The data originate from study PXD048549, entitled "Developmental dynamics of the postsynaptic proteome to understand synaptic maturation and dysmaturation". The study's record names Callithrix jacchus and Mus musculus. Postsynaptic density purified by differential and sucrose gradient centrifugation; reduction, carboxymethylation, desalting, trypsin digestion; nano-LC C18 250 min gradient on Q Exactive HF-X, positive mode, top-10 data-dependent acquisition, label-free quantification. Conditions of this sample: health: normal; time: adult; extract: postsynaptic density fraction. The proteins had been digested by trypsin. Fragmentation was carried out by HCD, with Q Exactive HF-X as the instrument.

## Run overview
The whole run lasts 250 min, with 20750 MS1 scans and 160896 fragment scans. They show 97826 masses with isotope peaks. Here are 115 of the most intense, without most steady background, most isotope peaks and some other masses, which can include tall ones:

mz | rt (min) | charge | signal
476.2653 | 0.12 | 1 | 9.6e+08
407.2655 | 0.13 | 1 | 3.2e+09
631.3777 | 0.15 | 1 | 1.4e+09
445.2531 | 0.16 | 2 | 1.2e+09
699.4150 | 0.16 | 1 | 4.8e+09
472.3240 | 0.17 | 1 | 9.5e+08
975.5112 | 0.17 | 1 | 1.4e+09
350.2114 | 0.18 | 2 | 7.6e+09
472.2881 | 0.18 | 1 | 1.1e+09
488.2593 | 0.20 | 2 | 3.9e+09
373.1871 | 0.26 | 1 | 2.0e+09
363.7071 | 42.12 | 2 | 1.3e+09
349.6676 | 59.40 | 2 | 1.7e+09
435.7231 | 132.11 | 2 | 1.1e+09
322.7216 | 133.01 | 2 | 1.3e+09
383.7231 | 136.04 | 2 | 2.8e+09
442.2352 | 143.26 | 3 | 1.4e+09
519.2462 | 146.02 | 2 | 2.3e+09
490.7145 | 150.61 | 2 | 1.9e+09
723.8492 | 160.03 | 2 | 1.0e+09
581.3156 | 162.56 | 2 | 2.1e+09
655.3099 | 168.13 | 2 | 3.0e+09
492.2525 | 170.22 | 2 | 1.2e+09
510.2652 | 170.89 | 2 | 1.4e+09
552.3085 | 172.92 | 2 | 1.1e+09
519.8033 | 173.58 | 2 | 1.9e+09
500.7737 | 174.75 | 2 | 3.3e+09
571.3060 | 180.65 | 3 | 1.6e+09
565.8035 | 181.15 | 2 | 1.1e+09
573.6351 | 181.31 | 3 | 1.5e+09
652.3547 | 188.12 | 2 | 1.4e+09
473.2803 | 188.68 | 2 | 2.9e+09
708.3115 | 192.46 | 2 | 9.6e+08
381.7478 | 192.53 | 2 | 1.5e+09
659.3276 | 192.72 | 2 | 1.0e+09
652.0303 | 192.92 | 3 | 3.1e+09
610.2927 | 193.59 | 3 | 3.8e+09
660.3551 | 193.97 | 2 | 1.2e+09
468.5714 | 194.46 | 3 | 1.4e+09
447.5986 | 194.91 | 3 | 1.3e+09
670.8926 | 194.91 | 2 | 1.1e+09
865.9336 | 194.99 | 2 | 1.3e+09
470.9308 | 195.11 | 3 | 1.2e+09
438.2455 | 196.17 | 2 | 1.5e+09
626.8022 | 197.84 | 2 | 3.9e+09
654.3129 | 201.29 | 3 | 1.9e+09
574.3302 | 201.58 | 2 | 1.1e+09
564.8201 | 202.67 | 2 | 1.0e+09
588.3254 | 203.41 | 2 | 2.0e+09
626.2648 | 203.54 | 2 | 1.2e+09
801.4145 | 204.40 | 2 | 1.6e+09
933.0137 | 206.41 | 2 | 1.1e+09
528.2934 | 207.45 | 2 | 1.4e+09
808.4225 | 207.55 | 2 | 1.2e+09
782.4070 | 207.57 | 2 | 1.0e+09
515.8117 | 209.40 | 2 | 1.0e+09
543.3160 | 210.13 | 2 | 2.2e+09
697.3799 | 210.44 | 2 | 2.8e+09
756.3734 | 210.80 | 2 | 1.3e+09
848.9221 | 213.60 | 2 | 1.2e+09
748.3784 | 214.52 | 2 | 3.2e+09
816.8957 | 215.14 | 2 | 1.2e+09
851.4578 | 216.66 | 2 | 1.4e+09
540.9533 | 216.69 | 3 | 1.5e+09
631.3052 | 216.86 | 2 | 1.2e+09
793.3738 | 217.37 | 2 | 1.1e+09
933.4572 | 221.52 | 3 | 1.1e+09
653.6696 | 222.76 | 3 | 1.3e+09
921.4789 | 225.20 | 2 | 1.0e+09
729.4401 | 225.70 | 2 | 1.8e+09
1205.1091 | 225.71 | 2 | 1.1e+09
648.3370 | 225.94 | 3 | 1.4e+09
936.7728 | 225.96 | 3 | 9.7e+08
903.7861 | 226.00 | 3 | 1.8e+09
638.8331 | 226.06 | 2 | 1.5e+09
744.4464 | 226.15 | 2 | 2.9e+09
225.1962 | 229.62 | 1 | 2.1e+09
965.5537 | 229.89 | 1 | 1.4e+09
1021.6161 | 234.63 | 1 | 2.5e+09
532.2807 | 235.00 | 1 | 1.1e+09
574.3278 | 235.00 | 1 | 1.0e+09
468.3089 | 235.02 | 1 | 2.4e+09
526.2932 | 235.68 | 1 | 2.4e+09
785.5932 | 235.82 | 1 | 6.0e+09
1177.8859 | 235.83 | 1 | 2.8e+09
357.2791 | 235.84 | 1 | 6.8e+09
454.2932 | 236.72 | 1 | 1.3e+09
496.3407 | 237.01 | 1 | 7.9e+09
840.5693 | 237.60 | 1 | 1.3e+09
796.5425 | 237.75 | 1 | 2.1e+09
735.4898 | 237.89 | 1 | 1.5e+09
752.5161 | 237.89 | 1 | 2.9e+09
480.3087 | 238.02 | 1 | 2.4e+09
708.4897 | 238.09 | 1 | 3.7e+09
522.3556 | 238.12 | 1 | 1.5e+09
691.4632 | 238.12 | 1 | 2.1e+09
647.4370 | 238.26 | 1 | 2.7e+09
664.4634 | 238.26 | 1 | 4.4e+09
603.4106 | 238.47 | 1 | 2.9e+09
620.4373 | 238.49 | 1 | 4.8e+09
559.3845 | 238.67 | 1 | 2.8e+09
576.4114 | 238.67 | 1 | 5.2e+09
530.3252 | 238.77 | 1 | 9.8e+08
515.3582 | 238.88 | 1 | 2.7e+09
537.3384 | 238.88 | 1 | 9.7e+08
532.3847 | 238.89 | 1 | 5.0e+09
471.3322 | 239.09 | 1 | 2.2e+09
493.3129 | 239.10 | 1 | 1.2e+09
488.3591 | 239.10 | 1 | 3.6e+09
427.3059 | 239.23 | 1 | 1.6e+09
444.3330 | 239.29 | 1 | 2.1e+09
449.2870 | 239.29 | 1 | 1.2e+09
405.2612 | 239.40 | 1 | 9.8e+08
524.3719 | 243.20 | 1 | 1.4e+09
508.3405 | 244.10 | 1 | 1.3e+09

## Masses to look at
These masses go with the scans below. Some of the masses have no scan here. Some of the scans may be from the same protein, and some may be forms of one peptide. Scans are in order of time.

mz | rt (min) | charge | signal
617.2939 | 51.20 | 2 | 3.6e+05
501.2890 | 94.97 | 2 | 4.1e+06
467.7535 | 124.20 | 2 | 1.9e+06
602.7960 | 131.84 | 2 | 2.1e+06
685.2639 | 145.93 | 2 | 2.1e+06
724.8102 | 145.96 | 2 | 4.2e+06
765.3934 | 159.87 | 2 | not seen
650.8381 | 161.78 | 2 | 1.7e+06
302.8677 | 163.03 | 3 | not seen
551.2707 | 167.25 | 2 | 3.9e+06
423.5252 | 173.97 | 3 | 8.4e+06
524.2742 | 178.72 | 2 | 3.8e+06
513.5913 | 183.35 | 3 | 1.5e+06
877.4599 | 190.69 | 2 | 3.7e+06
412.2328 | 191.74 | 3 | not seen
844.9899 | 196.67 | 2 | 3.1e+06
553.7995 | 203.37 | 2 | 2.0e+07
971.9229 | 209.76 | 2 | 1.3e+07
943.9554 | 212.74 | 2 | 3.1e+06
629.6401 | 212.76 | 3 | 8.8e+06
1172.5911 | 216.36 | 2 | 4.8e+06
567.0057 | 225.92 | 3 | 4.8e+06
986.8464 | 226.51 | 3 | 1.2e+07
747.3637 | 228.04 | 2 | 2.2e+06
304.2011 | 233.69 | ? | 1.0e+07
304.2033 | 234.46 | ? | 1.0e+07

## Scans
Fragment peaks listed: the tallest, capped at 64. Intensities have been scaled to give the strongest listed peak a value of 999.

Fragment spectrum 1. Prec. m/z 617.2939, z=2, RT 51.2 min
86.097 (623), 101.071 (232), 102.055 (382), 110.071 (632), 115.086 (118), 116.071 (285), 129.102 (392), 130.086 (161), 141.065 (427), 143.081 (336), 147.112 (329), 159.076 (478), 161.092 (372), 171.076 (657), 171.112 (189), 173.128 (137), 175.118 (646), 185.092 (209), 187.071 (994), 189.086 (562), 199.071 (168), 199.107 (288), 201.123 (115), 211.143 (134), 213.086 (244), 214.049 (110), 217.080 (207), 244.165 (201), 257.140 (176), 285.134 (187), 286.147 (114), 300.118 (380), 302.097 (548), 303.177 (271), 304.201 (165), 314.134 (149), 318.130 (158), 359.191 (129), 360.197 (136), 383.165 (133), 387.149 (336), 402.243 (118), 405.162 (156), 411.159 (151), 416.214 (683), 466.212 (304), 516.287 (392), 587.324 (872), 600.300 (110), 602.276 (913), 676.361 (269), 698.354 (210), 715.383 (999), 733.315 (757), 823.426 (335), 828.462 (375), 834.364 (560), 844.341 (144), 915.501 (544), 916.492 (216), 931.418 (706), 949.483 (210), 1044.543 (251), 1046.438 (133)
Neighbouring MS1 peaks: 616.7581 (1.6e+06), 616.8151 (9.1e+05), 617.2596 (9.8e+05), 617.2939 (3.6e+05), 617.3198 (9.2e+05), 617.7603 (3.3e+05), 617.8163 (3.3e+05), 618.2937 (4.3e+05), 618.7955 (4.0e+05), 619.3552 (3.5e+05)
Explained peaks:
101.071,immonium Q
102.055,immonium E
129.102,y(1)-18
130.086,y(1)-17
147.112,y(1)
189.086,a(2)
199.071,b(2)-18
217.080,b(2)
416.214,b(4)
602.276,b(6)
733.315,b(7)
Sequence: TDAKEGMPEQK
Reliability: 60%
Alternative assignments: none of these (prob. 40%)
Apparently also in the isolation window: STESLQANVQR (2+, m/z 616.82): y(1) 175.118, y(2) 303.177, b(3) 318.130, y(3) 402.243, b(4) 405.162, y(4) 516.287, y(5) 587.324, y(6) 715.383, y(7) 828.462, y(8) 915.501, y(9) 1044.543

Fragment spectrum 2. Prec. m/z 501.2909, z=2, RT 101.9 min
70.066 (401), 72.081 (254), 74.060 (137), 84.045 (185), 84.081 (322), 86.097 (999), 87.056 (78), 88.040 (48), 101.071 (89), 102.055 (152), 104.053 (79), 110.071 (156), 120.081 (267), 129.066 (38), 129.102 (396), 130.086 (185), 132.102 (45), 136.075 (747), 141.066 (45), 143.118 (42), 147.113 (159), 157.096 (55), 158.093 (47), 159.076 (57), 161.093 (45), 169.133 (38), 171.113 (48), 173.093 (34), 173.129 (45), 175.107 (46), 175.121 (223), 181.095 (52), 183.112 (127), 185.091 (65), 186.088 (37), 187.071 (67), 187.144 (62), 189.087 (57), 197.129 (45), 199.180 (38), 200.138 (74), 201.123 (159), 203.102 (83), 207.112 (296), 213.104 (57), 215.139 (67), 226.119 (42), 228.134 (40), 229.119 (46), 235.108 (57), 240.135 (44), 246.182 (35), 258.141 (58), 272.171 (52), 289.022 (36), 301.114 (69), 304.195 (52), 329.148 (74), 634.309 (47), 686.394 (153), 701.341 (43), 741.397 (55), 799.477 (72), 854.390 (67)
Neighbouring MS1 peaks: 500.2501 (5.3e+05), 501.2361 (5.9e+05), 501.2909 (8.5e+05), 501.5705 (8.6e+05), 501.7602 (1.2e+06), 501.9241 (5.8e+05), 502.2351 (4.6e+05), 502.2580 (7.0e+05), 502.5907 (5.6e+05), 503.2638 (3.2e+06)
Explained peaks:
72.081,immonium V
74.060,a(1)
84.045,immonium Q-17
86.097,immonium L/I
87.056,immonium N
101.071,immonium Q
158.093,y(1)-17
175.107,a(2)
175.121,y(1)
185.091,b(2)-18
203.102,b(2)
686.394,y(6)
799.477,y(7)
Sequence: TTIGNQVIR
Reliability: 90%

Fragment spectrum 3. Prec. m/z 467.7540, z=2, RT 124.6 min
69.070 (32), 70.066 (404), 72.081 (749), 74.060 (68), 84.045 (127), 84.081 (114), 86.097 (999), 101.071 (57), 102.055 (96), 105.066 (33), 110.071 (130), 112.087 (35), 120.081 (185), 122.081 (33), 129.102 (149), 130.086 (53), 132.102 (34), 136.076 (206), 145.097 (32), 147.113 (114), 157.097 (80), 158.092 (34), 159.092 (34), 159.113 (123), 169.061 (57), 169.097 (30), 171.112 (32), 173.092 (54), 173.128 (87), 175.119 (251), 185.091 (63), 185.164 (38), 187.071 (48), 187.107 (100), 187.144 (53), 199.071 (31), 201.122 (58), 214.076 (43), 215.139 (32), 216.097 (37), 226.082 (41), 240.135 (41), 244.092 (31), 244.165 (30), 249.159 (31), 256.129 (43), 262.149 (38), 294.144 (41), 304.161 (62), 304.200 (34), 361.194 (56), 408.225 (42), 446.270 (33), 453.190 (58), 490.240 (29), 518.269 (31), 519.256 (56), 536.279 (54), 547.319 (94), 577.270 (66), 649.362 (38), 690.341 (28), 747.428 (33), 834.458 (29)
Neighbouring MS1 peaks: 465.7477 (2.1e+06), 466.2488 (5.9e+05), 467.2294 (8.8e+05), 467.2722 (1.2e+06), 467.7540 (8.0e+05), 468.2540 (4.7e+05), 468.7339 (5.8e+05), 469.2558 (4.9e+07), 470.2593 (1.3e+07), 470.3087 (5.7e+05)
Explained peaks:
72.081,immonium V
84.045,immonium E-18
84.081,immonium K-17
86.097,immonium L/I
101.071,immonium Q
102.055,a(1)
120.081,immonium F
129.102,y(1)-18
130.086,y(1)-17
147.113,y(1)
157.097,int GV
169.061,b(2)-18
187.071,b(2)
408.225,y(3)
518.269,y(4)-18
519.256,y(4)-17
536.279,y(4)
649.362,y(5)
Sequence: EGVIQNFK
Reliability: 80%
Alternative assignments: none of these (prob. 20%)

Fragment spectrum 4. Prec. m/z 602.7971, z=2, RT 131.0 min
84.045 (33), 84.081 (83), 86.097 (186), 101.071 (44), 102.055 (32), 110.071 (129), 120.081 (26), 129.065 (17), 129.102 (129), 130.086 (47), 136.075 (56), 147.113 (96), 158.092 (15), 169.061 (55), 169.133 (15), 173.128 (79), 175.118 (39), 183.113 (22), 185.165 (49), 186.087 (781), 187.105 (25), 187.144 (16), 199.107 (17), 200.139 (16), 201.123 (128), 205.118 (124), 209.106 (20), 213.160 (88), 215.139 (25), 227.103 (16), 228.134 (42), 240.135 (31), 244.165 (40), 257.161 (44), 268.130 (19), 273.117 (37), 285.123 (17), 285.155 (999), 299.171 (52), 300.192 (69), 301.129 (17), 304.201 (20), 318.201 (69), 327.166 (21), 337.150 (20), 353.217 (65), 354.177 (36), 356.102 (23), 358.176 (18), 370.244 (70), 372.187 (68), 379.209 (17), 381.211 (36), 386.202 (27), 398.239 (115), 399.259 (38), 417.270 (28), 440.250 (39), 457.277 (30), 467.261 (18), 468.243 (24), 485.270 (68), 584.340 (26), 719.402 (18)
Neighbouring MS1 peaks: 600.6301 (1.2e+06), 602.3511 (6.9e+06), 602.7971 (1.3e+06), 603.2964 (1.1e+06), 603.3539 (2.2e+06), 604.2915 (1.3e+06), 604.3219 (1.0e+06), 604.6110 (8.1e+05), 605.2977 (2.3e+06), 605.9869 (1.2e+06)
Explained peaks: no assignments
Sequence: unidentified

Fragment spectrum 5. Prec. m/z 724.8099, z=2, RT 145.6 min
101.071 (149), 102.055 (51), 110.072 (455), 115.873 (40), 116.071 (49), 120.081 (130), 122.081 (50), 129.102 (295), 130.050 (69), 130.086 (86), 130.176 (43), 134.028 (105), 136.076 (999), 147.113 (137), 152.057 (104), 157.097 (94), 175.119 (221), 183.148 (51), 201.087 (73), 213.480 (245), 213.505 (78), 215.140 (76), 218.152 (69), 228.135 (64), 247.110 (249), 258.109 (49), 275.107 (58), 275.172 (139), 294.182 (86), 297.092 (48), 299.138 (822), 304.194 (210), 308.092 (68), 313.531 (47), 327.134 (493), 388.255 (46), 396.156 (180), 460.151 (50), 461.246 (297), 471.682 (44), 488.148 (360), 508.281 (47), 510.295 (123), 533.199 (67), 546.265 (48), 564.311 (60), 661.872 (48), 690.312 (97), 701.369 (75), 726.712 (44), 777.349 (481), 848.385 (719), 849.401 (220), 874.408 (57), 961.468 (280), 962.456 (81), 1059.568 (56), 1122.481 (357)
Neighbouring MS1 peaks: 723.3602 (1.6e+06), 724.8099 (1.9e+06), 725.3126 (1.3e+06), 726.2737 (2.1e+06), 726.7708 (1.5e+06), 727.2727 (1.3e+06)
Explained peaks:
136.076,immonium Y
175.119,y(1)
247.110,int C[Carboxymethyl]I-28
275.107,int C[Carboxymethyl]I
299.138,a(2)
327.134,b(2)
460.151,a(3)
461.246,y(5)
488.148,b(3)
690.312,y(7)
777.349,y(8)
848.385,y(9)
961.468,y(10)
1122.481,y(11)
Sequence: YYC[Carboxymethyl]IASNDAGSAR
Reliability: 99%

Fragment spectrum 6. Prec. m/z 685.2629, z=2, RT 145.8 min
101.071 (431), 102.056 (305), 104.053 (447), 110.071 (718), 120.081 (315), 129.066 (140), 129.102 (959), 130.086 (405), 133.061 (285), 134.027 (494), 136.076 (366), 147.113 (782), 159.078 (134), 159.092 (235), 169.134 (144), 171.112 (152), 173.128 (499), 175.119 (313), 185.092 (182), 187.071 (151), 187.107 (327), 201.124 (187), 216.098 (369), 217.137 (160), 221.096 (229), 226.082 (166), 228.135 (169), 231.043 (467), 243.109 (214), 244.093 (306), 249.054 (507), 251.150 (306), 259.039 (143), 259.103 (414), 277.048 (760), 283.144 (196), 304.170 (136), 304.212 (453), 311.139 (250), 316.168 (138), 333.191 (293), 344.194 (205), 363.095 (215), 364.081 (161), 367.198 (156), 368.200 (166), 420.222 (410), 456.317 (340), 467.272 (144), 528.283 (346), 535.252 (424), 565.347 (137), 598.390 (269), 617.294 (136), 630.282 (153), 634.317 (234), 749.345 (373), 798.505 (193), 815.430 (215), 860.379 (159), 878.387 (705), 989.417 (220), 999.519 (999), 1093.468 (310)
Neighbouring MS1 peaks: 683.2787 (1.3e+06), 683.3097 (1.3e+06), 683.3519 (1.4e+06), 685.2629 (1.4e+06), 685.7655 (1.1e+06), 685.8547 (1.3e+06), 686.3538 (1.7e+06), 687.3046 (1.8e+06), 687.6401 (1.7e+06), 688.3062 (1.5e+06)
Explained peaks:
101.071,immonium Q
102.056,immonium E
129.102,y(1)-18
130.086,y(1)-17
134.027,a(1)
147.113,y(1)
159.092,immonium W
249.054,a(2)
259.039,b(2)-18
277.048,b(2)
316.168,y(2)-17
333.191,y(2)
364.081,b(3)
420.222,y(3)
535.252,y(4)
617.294,y(5)-17
634.317,y(5)
749.345,y(6)
860.379,y(7)-18
878.387,y(7)
989.417,y(8)-17
1093.468,y(9)
Sequence: C[Carboxymethyl]DSQEDVDSWK
Reliability: 99%

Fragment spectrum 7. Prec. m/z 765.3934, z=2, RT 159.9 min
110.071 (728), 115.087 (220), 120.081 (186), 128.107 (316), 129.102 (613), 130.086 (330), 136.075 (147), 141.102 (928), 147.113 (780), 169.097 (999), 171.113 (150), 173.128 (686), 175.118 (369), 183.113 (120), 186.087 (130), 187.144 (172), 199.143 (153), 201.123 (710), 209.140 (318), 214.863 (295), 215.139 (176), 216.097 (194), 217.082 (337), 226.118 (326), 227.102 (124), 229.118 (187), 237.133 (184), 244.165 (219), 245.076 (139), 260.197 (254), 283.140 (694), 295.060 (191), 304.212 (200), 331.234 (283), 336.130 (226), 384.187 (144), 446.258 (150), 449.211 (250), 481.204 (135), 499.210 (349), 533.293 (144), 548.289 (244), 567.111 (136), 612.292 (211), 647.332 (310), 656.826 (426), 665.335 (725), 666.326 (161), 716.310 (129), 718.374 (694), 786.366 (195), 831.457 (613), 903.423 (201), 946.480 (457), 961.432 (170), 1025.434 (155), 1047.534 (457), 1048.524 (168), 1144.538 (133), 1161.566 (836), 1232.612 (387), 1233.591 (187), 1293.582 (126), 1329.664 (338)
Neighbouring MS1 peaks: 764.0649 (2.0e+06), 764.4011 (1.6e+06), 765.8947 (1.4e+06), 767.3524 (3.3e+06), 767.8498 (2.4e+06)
Explained peaks:
129.102,y(1)-18
130.086,y(1)-17
141.102,int PA-28
147.113,y(1)
169.097,int PA
173.128,a(2)
183.113,b(2)-18
186.087,int AN
201.123,b(2)
216.097,int NT
217.082,int TD
229.118,int DL
260.197,y(2)
283.140,int PAN
331.234,y(3)
384.187,int TPAN
446.258,y(4)
533.293,y(5)
647.332,y(6)
656.826,y(13)-17^2
665.335,y(13)^2
718.374,y(7)
831.457,y(8)
946.480,y(9)
1047.534,y(10)
1144.538,y(11)-17
1161.566,y(11)
1232.612,y(12)
1329.664,y(13)
Sequence: VTPANTDLANSDALK
Reliability: 99%

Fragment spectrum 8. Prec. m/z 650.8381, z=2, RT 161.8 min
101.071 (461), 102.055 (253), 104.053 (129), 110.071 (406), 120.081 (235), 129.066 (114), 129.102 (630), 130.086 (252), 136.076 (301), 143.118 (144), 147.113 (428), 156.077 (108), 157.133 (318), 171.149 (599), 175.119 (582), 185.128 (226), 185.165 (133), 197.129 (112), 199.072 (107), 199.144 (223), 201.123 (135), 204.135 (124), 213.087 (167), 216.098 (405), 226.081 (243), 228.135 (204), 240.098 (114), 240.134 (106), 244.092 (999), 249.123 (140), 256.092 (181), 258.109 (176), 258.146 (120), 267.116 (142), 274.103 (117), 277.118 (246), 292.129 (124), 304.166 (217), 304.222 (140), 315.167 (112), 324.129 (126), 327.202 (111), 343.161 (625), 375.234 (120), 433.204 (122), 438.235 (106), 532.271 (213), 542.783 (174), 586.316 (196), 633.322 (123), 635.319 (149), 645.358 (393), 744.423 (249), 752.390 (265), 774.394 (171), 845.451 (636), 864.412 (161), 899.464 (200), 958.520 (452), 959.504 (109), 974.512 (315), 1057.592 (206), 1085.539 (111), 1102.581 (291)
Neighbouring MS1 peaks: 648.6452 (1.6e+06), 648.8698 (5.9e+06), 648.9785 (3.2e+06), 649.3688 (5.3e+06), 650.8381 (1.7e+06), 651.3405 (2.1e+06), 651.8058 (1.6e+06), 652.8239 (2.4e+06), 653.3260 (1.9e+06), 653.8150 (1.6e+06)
Explained peaks:
102.055,immonium E
129.102,y(1)-18
130.086,y(1)-17
147.113,y(1)
201.123,y(2)-17
216.098,a(2)
226.081,b(2)-18
244.092,b(2)
315.167,a(3)
343.161,b(3)
438.235,b(4)-18
645.358,y(6)
774.394,y(7)
958.520,y(9)
1057.592,y(10)
Sequence: NEVIAENLEAAK
Reliability: 98%

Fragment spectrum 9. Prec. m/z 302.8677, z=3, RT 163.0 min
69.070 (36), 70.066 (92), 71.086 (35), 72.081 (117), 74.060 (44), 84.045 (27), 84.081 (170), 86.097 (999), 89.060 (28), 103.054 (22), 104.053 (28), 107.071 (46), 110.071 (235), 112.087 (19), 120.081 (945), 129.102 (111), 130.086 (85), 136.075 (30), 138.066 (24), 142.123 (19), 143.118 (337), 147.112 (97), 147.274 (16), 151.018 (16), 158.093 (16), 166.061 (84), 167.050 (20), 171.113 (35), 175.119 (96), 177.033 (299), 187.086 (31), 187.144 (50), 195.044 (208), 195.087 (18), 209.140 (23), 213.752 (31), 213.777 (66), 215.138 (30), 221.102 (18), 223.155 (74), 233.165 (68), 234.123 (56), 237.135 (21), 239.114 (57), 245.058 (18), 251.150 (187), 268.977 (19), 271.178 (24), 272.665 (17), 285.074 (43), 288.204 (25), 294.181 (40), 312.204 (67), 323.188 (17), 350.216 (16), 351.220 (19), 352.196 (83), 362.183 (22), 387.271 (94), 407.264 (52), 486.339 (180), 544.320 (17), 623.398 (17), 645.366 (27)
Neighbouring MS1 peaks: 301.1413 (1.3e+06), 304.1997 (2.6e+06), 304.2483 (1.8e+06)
Explained peaks:
72.081,immonium V
86.097,immonium L/I
110.071,immonium H
112.087,immonium R-17
143.118,a(2)
158.093,y(1)-17
171.113,b(2)
175.119,y(1)
271.178,y(2)-17
288.204,y(2)
312.204,y(5)^2
350.216,int LHV
387.271,y(3)
486.339,y(4)
623.398,y(5)
Sequence: GLLHVVIR
Reliability: 95%

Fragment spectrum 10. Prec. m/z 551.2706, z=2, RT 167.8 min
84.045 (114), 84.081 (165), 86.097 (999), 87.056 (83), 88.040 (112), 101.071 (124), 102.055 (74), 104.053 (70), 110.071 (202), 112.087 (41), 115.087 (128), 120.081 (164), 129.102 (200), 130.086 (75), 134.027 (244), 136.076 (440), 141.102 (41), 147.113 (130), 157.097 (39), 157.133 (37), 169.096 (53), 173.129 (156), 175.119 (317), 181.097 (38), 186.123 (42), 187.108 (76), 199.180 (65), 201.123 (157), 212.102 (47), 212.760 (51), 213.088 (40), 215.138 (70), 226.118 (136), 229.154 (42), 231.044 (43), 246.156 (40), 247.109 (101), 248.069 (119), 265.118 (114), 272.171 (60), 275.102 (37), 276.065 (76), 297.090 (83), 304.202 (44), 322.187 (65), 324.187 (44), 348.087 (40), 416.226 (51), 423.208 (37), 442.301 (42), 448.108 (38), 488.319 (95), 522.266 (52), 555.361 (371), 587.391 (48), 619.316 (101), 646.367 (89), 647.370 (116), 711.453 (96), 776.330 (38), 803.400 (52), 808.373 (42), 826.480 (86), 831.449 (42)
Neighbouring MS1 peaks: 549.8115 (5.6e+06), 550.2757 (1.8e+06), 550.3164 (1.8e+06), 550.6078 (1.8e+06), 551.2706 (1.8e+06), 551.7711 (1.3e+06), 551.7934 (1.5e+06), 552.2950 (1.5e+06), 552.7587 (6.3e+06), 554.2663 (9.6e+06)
Explained peaks:
86.097,immonium L/I
87.056,a(1)
88.040,immonium D
112.087,immonium R-17
175.119,y(1)
248.069,a(2)
276.065,b(2)
448.108,b(4)
555.361,y(5)
711.453,y(7)
826.480,y(8)
Sequence: NC[Carboxymethyl]DGVPALVR
Reliability: 95%

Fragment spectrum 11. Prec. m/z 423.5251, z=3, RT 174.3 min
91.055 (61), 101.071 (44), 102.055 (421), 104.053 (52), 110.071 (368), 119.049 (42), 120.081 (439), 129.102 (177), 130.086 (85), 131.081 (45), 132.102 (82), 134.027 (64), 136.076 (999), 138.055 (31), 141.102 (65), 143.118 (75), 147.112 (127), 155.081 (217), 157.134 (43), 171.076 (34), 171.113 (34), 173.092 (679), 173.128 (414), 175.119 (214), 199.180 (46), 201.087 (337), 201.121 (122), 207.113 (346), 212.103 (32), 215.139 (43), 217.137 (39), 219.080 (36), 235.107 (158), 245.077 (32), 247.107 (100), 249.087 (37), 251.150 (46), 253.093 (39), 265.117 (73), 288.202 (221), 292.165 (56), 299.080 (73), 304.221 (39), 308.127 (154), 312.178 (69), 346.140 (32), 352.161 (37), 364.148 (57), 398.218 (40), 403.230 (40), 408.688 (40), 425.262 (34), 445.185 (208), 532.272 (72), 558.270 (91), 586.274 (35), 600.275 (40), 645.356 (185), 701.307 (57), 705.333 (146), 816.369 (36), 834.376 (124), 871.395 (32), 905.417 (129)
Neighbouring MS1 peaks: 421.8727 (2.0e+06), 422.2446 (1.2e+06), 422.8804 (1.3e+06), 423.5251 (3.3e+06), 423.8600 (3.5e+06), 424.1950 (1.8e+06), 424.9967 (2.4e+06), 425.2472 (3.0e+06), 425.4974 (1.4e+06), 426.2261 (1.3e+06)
Explained peaks:
102.055,immonium E
110.071,immonium H
120.081,immonium F
129.102,y(1)-18
130.086,y(1)-17
136.076,immonium Y
147.112,y(1)
173.092,a(2)
201.087,b(2)
207.113,int YA-28
235.107,int YA
251.150,int LH
299.080,int HC[Carboxymethyl]
308.127,y(2)
346.140,b(3)-18
364.148,b(3)
398.218,int FLH
408.688,y(6)-18^2
445.185,y(3)
558.270,y(4)
705.333,y(5)
816.369,y(6)-18
834.376,y(6)
905.417,y(7)
Sequence: AEYAEFLHC[Carboxymethyl]K
Reliability: 99%

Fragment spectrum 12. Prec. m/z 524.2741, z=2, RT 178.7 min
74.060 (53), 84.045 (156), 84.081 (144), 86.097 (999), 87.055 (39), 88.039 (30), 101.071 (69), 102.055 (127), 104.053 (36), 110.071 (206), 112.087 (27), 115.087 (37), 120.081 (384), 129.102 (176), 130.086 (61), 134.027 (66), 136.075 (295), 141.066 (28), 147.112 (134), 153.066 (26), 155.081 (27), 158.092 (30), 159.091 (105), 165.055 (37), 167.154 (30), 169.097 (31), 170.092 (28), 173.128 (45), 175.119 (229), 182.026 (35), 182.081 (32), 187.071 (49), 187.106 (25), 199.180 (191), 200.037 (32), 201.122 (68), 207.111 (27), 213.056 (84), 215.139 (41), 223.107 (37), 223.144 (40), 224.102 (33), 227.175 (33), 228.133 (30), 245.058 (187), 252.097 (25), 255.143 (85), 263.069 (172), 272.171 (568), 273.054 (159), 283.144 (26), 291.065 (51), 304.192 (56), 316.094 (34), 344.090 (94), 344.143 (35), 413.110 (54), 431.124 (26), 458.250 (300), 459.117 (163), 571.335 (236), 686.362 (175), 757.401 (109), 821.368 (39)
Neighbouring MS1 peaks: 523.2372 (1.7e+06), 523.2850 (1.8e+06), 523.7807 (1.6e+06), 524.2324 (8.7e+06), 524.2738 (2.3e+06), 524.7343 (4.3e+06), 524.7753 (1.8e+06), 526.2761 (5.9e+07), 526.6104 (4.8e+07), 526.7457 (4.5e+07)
Explained peaks:
84.081,immonium K-17
86.097,immonium L/I
88.039,immonium D
129.102,y(1)-18
130.086,y(1)-17
147.112,y(1)
199.180,a(2)
201.122,y(2)-17
227.175,b(2)
344.143,int LDD
821.368,y(7)
Sequence: ILDDIC[Carboxymethyl]VAK
Reliability: 90%

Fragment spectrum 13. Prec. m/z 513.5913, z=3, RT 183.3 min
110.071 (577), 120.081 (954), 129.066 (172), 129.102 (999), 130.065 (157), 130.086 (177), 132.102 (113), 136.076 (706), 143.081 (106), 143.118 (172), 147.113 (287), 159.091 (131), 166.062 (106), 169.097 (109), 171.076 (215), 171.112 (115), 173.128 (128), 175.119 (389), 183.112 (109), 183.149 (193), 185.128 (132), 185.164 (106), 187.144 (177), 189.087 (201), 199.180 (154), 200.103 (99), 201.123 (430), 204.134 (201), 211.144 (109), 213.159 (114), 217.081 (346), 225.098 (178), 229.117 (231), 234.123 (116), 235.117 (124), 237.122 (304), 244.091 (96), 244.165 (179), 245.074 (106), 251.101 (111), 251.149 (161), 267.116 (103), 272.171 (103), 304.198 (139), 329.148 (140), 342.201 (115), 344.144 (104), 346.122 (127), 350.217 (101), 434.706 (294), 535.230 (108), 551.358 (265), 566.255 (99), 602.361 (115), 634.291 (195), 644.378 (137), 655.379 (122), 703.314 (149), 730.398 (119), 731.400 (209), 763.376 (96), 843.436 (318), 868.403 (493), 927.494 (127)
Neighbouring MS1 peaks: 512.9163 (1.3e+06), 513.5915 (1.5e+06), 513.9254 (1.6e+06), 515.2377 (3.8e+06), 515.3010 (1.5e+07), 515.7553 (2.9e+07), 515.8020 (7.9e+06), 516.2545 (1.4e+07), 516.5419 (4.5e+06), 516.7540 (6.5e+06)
Explained peaks:
110.071,immonium H
159.091,immonium W
175.119,y(1)
189.087,a(2)
217.081,b(2)
342.201,int EVI
344.144,int DEV
346.122,b(3)
434.706,y(7)^2
634.291,y(5)
868.403,y(7)
Sequence: TDEVIIPHSGWER
Reliability: 65%
Alternative assignments: none of these (prob. 35%)

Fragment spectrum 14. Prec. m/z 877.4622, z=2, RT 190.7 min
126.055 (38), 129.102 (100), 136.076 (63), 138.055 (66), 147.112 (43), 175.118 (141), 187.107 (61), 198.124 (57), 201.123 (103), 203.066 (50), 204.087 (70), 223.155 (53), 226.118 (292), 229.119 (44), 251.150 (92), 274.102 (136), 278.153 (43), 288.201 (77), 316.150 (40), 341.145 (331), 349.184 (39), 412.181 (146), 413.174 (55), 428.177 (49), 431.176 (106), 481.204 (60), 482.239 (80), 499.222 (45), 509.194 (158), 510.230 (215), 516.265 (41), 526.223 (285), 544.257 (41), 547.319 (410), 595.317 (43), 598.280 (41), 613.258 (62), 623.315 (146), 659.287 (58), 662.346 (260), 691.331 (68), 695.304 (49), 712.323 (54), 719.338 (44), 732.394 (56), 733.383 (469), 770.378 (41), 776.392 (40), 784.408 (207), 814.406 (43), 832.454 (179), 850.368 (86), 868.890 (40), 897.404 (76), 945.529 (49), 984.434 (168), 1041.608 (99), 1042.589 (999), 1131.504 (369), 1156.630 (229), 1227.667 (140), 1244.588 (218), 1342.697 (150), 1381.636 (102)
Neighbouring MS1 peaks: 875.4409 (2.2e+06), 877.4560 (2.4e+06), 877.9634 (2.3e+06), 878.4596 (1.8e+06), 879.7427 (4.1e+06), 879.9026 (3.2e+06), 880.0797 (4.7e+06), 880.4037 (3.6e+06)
Explained peaks:
175.118,y(1)
187.107,b(2)
198.124,int PQ-28
226.118,int PQ
274.102,int N[Deamidated]GT
341.145,int PQD
412.181,int PQDA
428.177,int SPQD
526.223,int PQDAN
547.319,y(5)
598.280,b(6)
662.346,y(6)
695.304,b(7)-17
712.323,b(7)
733.383,y(7)
784.408,y(15)^2
832.454,y(8)
945.529,y(9)
1042.589,y(10)
1156.630,y(11)
1227.667,y(12)
1342.697,y(13)
Sequence: VSPQDANPLVAN[Deamidated]GTLTR
Reliability: 99%

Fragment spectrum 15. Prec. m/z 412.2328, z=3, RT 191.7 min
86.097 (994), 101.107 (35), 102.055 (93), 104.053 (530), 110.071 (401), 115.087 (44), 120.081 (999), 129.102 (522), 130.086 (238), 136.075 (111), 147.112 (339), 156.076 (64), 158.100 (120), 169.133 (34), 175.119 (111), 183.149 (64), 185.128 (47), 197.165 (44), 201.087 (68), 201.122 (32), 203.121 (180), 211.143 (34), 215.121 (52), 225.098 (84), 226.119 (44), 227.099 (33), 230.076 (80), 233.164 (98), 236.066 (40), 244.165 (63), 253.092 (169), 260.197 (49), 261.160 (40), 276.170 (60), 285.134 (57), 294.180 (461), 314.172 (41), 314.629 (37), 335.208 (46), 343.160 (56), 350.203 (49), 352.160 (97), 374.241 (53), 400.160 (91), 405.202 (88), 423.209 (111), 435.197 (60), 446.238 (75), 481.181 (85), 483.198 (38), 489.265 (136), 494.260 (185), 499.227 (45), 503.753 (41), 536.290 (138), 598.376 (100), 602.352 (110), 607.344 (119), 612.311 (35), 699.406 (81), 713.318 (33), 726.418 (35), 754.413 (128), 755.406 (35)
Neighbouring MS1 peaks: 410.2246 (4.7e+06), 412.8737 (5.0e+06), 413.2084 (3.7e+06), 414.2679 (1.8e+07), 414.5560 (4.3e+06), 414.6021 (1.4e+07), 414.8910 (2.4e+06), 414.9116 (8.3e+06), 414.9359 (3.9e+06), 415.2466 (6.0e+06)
Explained peaks:
86.097,immonium L/I
101.107,a(1)
104.053,immonium M
129.102,y(1)-18
130.086,y(1)-17
136.075,immonium Y
147.112,y(1)
260.197,y(2)
343.160,int LDN
350.203,y(6)^2
374.241,y(3)
405.202,b(3)-18
423.209,b(3)
489.265,y(4)
536.290,b(4)
602.352,y(5)
699.406,y(6)
Sequence: KYMLPLDNLK
Reliability: 99%

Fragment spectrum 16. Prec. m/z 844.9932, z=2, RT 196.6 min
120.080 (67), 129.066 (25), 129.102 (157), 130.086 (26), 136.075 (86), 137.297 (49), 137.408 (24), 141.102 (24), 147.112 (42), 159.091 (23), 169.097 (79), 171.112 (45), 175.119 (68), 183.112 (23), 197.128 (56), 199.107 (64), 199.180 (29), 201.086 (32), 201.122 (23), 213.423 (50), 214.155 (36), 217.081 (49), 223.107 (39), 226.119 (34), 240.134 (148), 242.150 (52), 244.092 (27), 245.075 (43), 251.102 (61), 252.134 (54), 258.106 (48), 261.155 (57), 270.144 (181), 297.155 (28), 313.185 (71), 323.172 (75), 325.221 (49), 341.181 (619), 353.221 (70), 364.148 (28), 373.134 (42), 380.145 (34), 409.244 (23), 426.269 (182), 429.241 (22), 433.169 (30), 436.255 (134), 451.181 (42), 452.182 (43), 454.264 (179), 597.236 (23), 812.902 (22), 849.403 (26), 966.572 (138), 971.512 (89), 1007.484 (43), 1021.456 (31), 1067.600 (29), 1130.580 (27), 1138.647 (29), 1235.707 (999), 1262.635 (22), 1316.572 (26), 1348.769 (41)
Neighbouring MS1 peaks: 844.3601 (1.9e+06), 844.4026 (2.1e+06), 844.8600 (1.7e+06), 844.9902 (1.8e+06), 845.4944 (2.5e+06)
Explained peaks:
141.102,int PA-28
169.097,int PA
171.112,a(2)
175.119,y(1)
197.128,int PV
199.107,b(2)
226.119,int QP
240.134,int PAA
242.150,a(3)
252.134,b(3)-18
270.144,b(3)
313.185,a(4)
323.172,b(4)-18
341.181,b(4)
426.269,a(5)
436.255,b(5)-18
454.264,b(5)
966.572,y(9)
1138.647,y(11)
1235.707,y(12)
Sequence: TPAAIPATPVAVSQPLR
Reliability: 90%

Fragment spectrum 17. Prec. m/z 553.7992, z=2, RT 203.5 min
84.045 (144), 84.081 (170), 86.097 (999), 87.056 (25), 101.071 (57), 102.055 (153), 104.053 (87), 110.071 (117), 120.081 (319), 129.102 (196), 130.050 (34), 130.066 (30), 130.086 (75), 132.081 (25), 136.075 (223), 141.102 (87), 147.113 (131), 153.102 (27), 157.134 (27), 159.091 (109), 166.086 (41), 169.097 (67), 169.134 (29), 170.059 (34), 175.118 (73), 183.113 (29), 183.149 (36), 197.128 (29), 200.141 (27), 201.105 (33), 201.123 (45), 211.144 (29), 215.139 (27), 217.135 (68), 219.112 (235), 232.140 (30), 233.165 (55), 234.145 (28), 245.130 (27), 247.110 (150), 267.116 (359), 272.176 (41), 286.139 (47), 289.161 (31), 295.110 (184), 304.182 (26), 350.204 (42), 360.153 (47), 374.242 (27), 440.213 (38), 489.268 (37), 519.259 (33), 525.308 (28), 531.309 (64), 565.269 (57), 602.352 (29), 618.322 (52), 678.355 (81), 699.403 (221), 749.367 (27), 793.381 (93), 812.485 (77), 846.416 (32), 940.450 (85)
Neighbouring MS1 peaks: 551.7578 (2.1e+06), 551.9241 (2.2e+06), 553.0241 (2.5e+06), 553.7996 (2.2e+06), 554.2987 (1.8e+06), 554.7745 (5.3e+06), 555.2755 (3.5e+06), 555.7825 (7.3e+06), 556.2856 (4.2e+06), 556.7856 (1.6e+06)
Relative to scan 15, the neutral mass is about 128.09 Da lighter. Recurring here: scan 15's y(1), y(3), y(4), y(5), y(6) and y(6)^2. Moved by the same mass: scan 15's b(3) to 295.110 (b(2) here).
Explained peaks:
84.081,immonium K-17
86.097,immonium L/I
87.056,immonium N
104.053,immonium M
129.102,y(1)-18
130.086,y(1)-17
136.075,immonium Y
147.113,y(1)
183.149,int LP-28
211.144,int LP
217.135,int ML-28
245.130,int ML
267.116,a(2)
295.110,b(2)
350.204,y(6)^2
374.242,y(3)
440.213,int PLDN
489.268,y(4)
602.352,y(5)
699.403,y(6)
812.485,y(7)
Sequence: YMLPLDNLK
Reliability: 99%
Apparently also in the isolation window: APFDLFENR (2+, m/z 554.77): b(2) 169.097, y(1) 175.118, y(2) 289.161, y(4) 565.269, y(5) 678.355, y(6) 793.381, y(7) 940.450

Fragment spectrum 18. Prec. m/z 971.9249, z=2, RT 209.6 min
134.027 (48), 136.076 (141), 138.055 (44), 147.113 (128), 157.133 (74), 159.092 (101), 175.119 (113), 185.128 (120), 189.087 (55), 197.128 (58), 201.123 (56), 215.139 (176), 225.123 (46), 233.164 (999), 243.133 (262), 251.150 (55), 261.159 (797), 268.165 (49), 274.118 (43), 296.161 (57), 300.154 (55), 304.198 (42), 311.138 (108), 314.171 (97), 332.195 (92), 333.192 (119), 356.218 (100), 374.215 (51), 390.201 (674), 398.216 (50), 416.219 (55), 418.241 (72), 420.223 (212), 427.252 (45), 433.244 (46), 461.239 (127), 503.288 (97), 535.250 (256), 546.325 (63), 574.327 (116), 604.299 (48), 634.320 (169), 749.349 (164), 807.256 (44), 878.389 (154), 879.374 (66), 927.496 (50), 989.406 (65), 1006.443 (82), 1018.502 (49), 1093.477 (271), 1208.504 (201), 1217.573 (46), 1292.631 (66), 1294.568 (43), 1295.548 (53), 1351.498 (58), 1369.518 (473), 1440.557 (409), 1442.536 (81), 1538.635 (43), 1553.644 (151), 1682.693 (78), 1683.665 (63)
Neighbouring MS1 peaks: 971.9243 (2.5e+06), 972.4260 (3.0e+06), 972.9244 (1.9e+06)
Compared with scan 6, this peptide measures about 573.32 Da heavier. The peaks in common include that scan's y(1), y(2), y(3), y(4), y(5), y(6), y(7) and y(9).
Explained peaks:
147.113,y(1)
157.133,int LA-28
159.092,immonium W
185.128,int LA
215.139,int LE-28
225.123,int LE-18
233.164,a(2)
243.133,int LE
261.159,b(2)
274.118,int SW
296.161,int ELA-18
314.171,int ELA
333.192,y(2)
356.218,int LEL
390.201,b(3)
420.223,y(3)
427.252,int LELA
503.288,b(4)
535.250,y(4)
546.325,a(5)
574.327,b(5)
634.320,y(5)
749.349,y(6)
878.389,y(7)
1006.443,y(8)
1093.477,y(9)
1208.504,y(10)
1351.498,y(11)-18
1369.518,y(11)
1440.557,y(12)
1553.644,y(13)
1682.693,y(14)
Sequence: FLELAC[Carboxymethyl]DSQEDVDSWK
Reliability: 99%

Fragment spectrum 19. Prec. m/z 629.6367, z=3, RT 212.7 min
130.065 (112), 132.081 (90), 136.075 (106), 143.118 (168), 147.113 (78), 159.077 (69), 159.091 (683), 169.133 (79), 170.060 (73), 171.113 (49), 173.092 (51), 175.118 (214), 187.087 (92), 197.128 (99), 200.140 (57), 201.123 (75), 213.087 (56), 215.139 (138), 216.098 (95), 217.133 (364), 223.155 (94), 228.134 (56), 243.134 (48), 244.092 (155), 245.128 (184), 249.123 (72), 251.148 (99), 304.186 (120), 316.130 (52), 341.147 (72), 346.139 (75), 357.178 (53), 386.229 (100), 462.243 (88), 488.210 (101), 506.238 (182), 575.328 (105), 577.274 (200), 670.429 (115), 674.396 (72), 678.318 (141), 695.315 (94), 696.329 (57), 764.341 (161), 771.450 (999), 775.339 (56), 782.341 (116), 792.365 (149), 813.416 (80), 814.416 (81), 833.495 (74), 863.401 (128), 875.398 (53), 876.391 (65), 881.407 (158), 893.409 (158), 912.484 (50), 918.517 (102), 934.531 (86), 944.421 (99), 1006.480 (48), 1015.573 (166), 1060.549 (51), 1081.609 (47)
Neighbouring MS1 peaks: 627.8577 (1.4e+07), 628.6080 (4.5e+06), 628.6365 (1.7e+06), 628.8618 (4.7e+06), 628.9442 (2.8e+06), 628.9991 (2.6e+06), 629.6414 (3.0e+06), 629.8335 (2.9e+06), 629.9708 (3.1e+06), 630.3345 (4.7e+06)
Explained peaks:
159.091,immonium W
175.118,y(1)
223.155,a(2)
251.148,b(2)
506.238,y(4)
577.274,y(5)
678.318,y(6)
695.315,b(5)
764.341,b(6)-18
775.339,y(7)-17
782.341,b(6)
792.365,y(7)
863.401,b(7)-18
875.398,y(8)-18
876.391,y(8)-17
881.407,b(7)
893.409,y(8)
1006.480,y(9)
Sequence: HIEWESVLTNTAGC[Carboxymethyl]LR
Reliability: 90%

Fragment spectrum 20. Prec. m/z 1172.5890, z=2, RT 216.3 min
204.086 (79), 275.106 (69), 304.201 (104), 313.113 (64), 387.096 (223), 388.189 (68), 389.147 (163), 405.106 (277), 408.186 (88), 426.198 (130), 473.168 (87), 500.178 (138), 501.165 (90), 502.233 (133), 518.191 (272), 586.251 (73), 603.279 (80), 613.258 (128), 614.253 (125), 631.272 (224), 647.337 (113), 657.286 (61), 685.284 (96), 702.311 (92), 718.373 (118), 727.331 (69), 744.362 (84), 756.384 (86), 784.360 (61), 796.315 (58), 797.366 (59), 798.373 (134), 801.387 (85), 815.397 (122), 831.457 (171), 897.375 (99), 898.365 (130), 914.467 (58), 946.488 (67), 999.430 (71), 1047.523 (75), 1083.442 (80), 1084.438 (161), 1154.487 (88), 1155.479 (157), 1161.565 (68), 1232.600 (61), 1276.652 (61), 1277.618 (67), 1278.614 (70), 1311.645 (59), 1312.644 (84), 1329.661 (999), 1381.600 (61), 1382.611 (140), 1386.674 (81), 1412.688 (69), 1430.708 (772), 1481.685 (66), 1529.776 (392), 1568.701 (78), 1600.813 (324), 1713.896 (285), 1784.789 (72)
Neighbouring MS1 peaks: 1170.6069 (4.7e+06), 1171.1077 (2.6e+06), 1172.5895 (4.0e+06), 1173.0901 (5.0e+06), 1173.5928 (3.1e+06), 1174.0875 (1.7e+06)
Compared with scan 7, this peptide measures about 814.39 Da heavier. The peaks in common include that scan's y(6), y(7), y(8), y(9), y(10), y(11), y(12) and y(13).
Explained peaks:
275.106,int C[Carboxymethyl]L
387.096,b(3)-18
388.189,int C[Carboxymethyl]LI
389.147,int NC[Carboxymethyl]L
405.106,b(3)
500.178,b(4)-18
501.165,b(4)-17
502.233,int NC[Carboxymethyl]LI
518.191,b(4)
603.279,a(5)
613.258,b(5)-18
614.253,b(5)-17
631.272,b(5)
647.337,y(6)
718.373,y(7)
727.331,b(6)-17
744.362,b(6)
756.384,y(15)-18^2
798.373,b(7)-17
815.397,b(7)
831.457,y(8)
914.467,b(8)
946.488,y(9)
1047.523,y(10)
1161.565,y(11)
1232.600,y(12)
1311.645,y(13)-18
1312.644,y(13)-17
1329.661,y(13)
1412.688,y(14)-18
1430.708,y(14)
1529.776,y(15)
1600.813,y(16)
1713.896,y(17)
Sequence: ENC[Carboxymethyl]LILAVTPANTDLANSDALK
Reliability: 99%

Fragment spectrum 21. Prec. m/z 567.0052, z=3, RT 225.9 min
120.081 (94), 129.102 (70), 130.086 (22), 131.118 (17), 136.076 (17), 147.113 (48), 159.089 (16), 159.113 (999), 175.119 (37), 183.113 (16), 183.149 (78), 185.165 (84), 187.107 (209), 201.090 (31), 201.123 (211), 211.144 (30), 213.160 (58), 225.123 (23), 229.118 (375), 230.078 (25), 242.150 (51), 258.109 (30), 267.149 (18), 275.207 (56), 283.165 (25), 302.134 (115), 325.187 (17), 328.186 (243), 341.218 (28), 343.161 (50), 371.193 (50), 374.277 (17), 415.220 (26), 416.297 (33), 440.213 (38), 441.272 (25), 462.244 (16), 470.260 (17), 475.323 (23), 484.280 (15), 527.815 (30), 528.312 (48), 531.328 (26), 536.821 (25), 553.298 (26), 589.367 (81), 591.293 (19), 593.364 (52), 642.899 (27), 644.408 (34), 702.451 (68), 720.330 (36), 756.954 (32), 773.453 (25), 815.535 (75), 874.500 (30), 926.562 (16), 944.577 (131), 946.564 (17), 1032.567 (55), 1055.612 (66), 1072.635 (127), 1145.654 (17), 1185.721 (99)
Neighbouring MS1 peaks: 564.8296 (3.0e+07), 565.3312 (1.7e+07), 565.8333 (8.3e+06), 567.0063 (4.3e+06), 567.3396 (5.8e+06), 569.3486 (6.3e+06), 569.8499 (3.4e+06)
Explained peaks:
129.102,y(1)-18
130.086,y(1)-17
147.113,y(1)
159.113,a(2)
183.113,int TV-18
185.165,int LV-28
187.107,b(2)
201.123,int TV
213.160,int LV
229.118,int DL
242.150,int IQ
258.109,int QE
275.207,y(2)
302.134,b(3)
328.186,int VDL
341.218,int VIQ
371.193,int IQE
374.277,y(3)
415.220,b(4)
441.272,int DLVI
470.260,int VIQE
475.323,y(4)
484.280,int IQEL
527.815,y(9)-18^2
528.312,y(9)-17^2
536.821,y(9)^2
589.367,y(5)
593.364,y(10)^2
642.899,y(11)^2
702.451,y(6)
756.954,y(13)^2
815.535,y(7)
926.562,y(8)-18
944.577,y(8)
1055.612,y(9)-17
1072.635,y(9)
1185.721,y(10)
Sequence: SVDLVIQELINTVKK
Reliability: 99%

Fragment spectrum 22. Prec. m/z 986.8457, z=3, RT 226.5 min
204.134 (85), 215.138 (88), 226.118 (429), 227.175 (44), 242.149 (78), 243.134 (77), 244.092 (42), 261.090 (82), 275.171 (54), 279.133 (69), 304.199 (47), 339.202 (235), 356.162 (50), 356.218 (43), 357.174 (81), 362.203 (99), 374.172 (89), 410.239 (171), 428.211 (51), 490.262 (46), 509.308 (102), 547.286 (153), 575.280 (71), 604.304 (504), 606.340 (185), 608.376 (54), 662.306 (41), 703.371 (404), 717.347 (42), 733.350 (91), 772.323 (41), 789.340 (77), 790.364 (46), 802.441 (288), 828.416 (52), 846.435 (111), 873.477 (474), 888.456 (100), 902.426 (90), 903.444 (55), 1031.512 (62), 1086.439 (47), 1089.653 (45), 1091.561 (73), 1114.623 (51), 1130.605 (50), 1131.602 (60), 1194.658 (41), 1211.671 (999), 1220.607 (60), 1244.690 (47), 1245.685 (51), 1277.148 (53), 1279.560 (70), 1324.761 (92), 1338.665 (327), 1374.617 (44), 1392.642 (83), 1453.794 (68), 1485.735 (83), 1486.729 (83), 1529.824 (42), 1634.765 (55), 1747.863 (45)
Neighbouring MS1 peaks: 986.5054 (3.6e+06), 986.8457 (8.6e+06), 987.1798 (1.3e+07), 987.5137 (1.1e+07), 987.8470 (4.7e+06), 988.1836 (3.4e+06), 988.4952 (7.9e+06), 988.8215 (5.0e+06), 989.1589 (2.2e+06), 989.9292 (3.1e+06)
Explained peaks:
204.134,y(2)
215.138,int LE-28
226.118,int PQ
227.175,int LL
242.149,b(2)
243.134,int LE
244.092,int QD
275.171,y(3)
339.202,int LPQ
356.218,int LLE
357.174,b(3)
362.203,y(4)
410.239,int PQIA
428.211,b(4)
490.262,y(5)
509.308,int PQIAV
547.286,y(6)
575.280,b(5)
604.304,y(7)
606.340,y(13)^2
608.376,int PQIAVV
662.306,b(6)
703.371,y(8)
733.350,b(7)
802.441,y(9)
828.416,b(8)-18
846.435,b(8)
873.477,y(10)
1031.512,b(10)
1114.623,y(12)
1211.671,y(13)
1279.560,b(12)
1324.761,y(14)
1392.642,b(13)
1453.794,y(15)
1634.765,b(15)
1747.863,b(16)
Sequence: LQDAFSALGQSC[Carboxymethyl]LLELPQIAVVGGQSAGK
Reliability: 99%

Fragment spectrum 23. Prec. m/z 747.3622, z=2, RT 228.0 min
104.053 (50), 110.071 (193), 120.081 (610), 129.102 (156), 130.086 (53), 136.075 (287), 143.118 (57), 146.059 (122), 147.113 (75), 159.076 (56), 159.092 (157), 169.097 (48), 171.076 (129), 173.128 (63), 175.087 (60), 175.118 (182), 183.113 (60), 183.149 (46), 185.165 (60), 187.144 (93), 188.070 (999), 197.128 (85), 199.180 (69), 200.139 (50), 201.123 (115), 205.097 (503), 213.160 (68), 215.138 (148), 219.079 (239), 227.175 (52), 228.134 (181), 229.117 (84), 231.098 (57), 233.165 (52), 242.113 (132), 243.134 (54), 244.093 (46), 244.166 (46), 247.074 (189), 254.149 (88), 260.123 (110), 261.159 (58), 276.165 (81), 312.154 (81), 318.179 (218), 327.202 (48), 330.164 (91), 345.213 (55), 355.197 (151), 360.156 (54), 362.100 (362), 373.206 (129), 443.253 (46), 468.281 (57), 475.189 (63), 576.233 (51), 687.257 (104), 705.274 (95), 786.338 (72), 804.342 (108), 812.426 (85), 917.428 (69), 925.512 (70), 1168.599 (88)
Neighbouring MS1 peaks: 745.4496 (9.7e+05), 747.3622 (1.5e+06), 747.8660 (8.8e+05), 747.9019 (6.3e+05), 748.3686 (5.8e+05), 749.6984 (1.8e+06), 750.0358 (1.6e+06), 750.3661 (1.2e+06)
Explained peaks:
104.053,immonium M
159.092,immonium W
205.097,y(1)
219.079,a(2)
242.113,int TGT-18
247.074,b(2)
260.123,int TGT
312.154,int DLT-18
318.179,y(2)
330.164,int DLT
360.156,int MDL
362.100,b(3)
373.206,int ITGT
475.189,b(4)
576.233,b(5)
687.257,b(6)-18
705.274,b(6)
786.338,b(7)-18
804.342,b(7)
917.428,b(8)
Sequence: DMDLTEVITGTLW
Reliability: 99%

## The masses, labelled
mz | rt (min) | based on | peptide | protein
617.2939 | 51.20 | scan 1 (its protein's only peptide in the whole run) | TDAKEGMPEQK (uncertain) | Clspn, if the peptide is right (rests on one peptide)
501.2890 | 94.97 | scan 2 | TTIGNQVIR | DNM3
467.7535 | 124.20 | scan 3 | EGVIQNFK (uncertain) | AFDN, if the peptide is right
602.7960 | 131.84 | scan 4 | unlabelled | -
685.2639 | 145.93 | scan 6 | C[Carboxymethyl]DSQEDVDSWK | DNM3 (or a close relative)
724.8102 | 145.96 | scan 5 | YYC[Carboxymethyl]IASNDAGSAR | JAM3
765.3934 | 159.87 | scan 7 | VTPANTDLANSDALK | DNM3
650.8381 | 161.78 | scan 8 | NEVIAENLEAAK | CTNND1
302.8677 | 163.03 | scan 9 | GLLHVVIR | Ndrg4
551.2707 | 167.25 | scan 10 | NC[Carboxymethyl]DGVPALVR | CTNND1
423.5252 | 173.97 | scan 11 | AEYAEFLHC[Carboxymethyl]K | DNM3
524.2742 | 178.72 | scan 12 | ILDDIC[Carboxymethyl]VAK | KARS1
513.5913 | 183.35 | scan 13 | TDEVIIPHSGWER (uncertain) | CTNND1, if the peptide is right
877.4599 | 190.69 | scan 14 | VSPQDANPLVAN[Deamidated]GTLTR | CTNND1
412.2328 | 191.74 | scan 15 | KYMLPLDNLK | DNM3 (or a close relative)
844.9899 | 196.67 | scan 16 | TPAAIPATPVAVSQPLR | AFDN
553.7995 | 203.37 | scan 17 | YMLPLDNLK | DNM3 (or a close relative)
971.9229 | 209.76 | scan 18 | FLELAC[Carboxymethyl]DSQEDVDSWK | DNM3
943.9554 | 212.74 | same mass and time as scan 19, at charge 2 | HIEWESVLTNTAGC[Carboxymethyl]LR | CTNND1
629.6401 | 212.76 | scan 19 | HIEWESVLTNTAGC[Carboxymethyl]LR | CTNND1
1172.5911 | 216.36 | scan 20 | ENC[Carboxymethyl]LILAVTPANTDLANSDALK | DNM3
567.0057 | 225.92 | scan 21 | SVDLVIQELINTVKK | DNM3
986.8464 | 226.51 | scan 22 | LQDAFSALGQSC[Carboxymethyl]LLELPQIAVVGGQSAGK | DNM3
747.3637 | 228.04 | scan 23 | DMDLTEVITGTLW | CTNND1
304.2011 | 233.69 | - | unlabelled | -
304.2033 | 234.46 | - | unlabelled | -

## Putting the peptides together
- Scans 2, 6, 7, 11, 15, 17, 18, 20, 21 and 22: 10 peptides of dynamin GTPase (DNM3, F7HY82). These scans cover residues 16-44, 78-87, 167-188, 427-441, 510-518, 558-567 and 598-613 of its 863 residues. 3 of the peptides could also come from a close relative.
- Scans 8, 10, 14, 19 and 23: 5 peptides of Catenin delta 1 (CTNND1, F7GZ16). These scans cover residues 46-62, 449-458, 465-477, 520-535 and 783-794 of its 967 residues. Scan 13 may belong here too.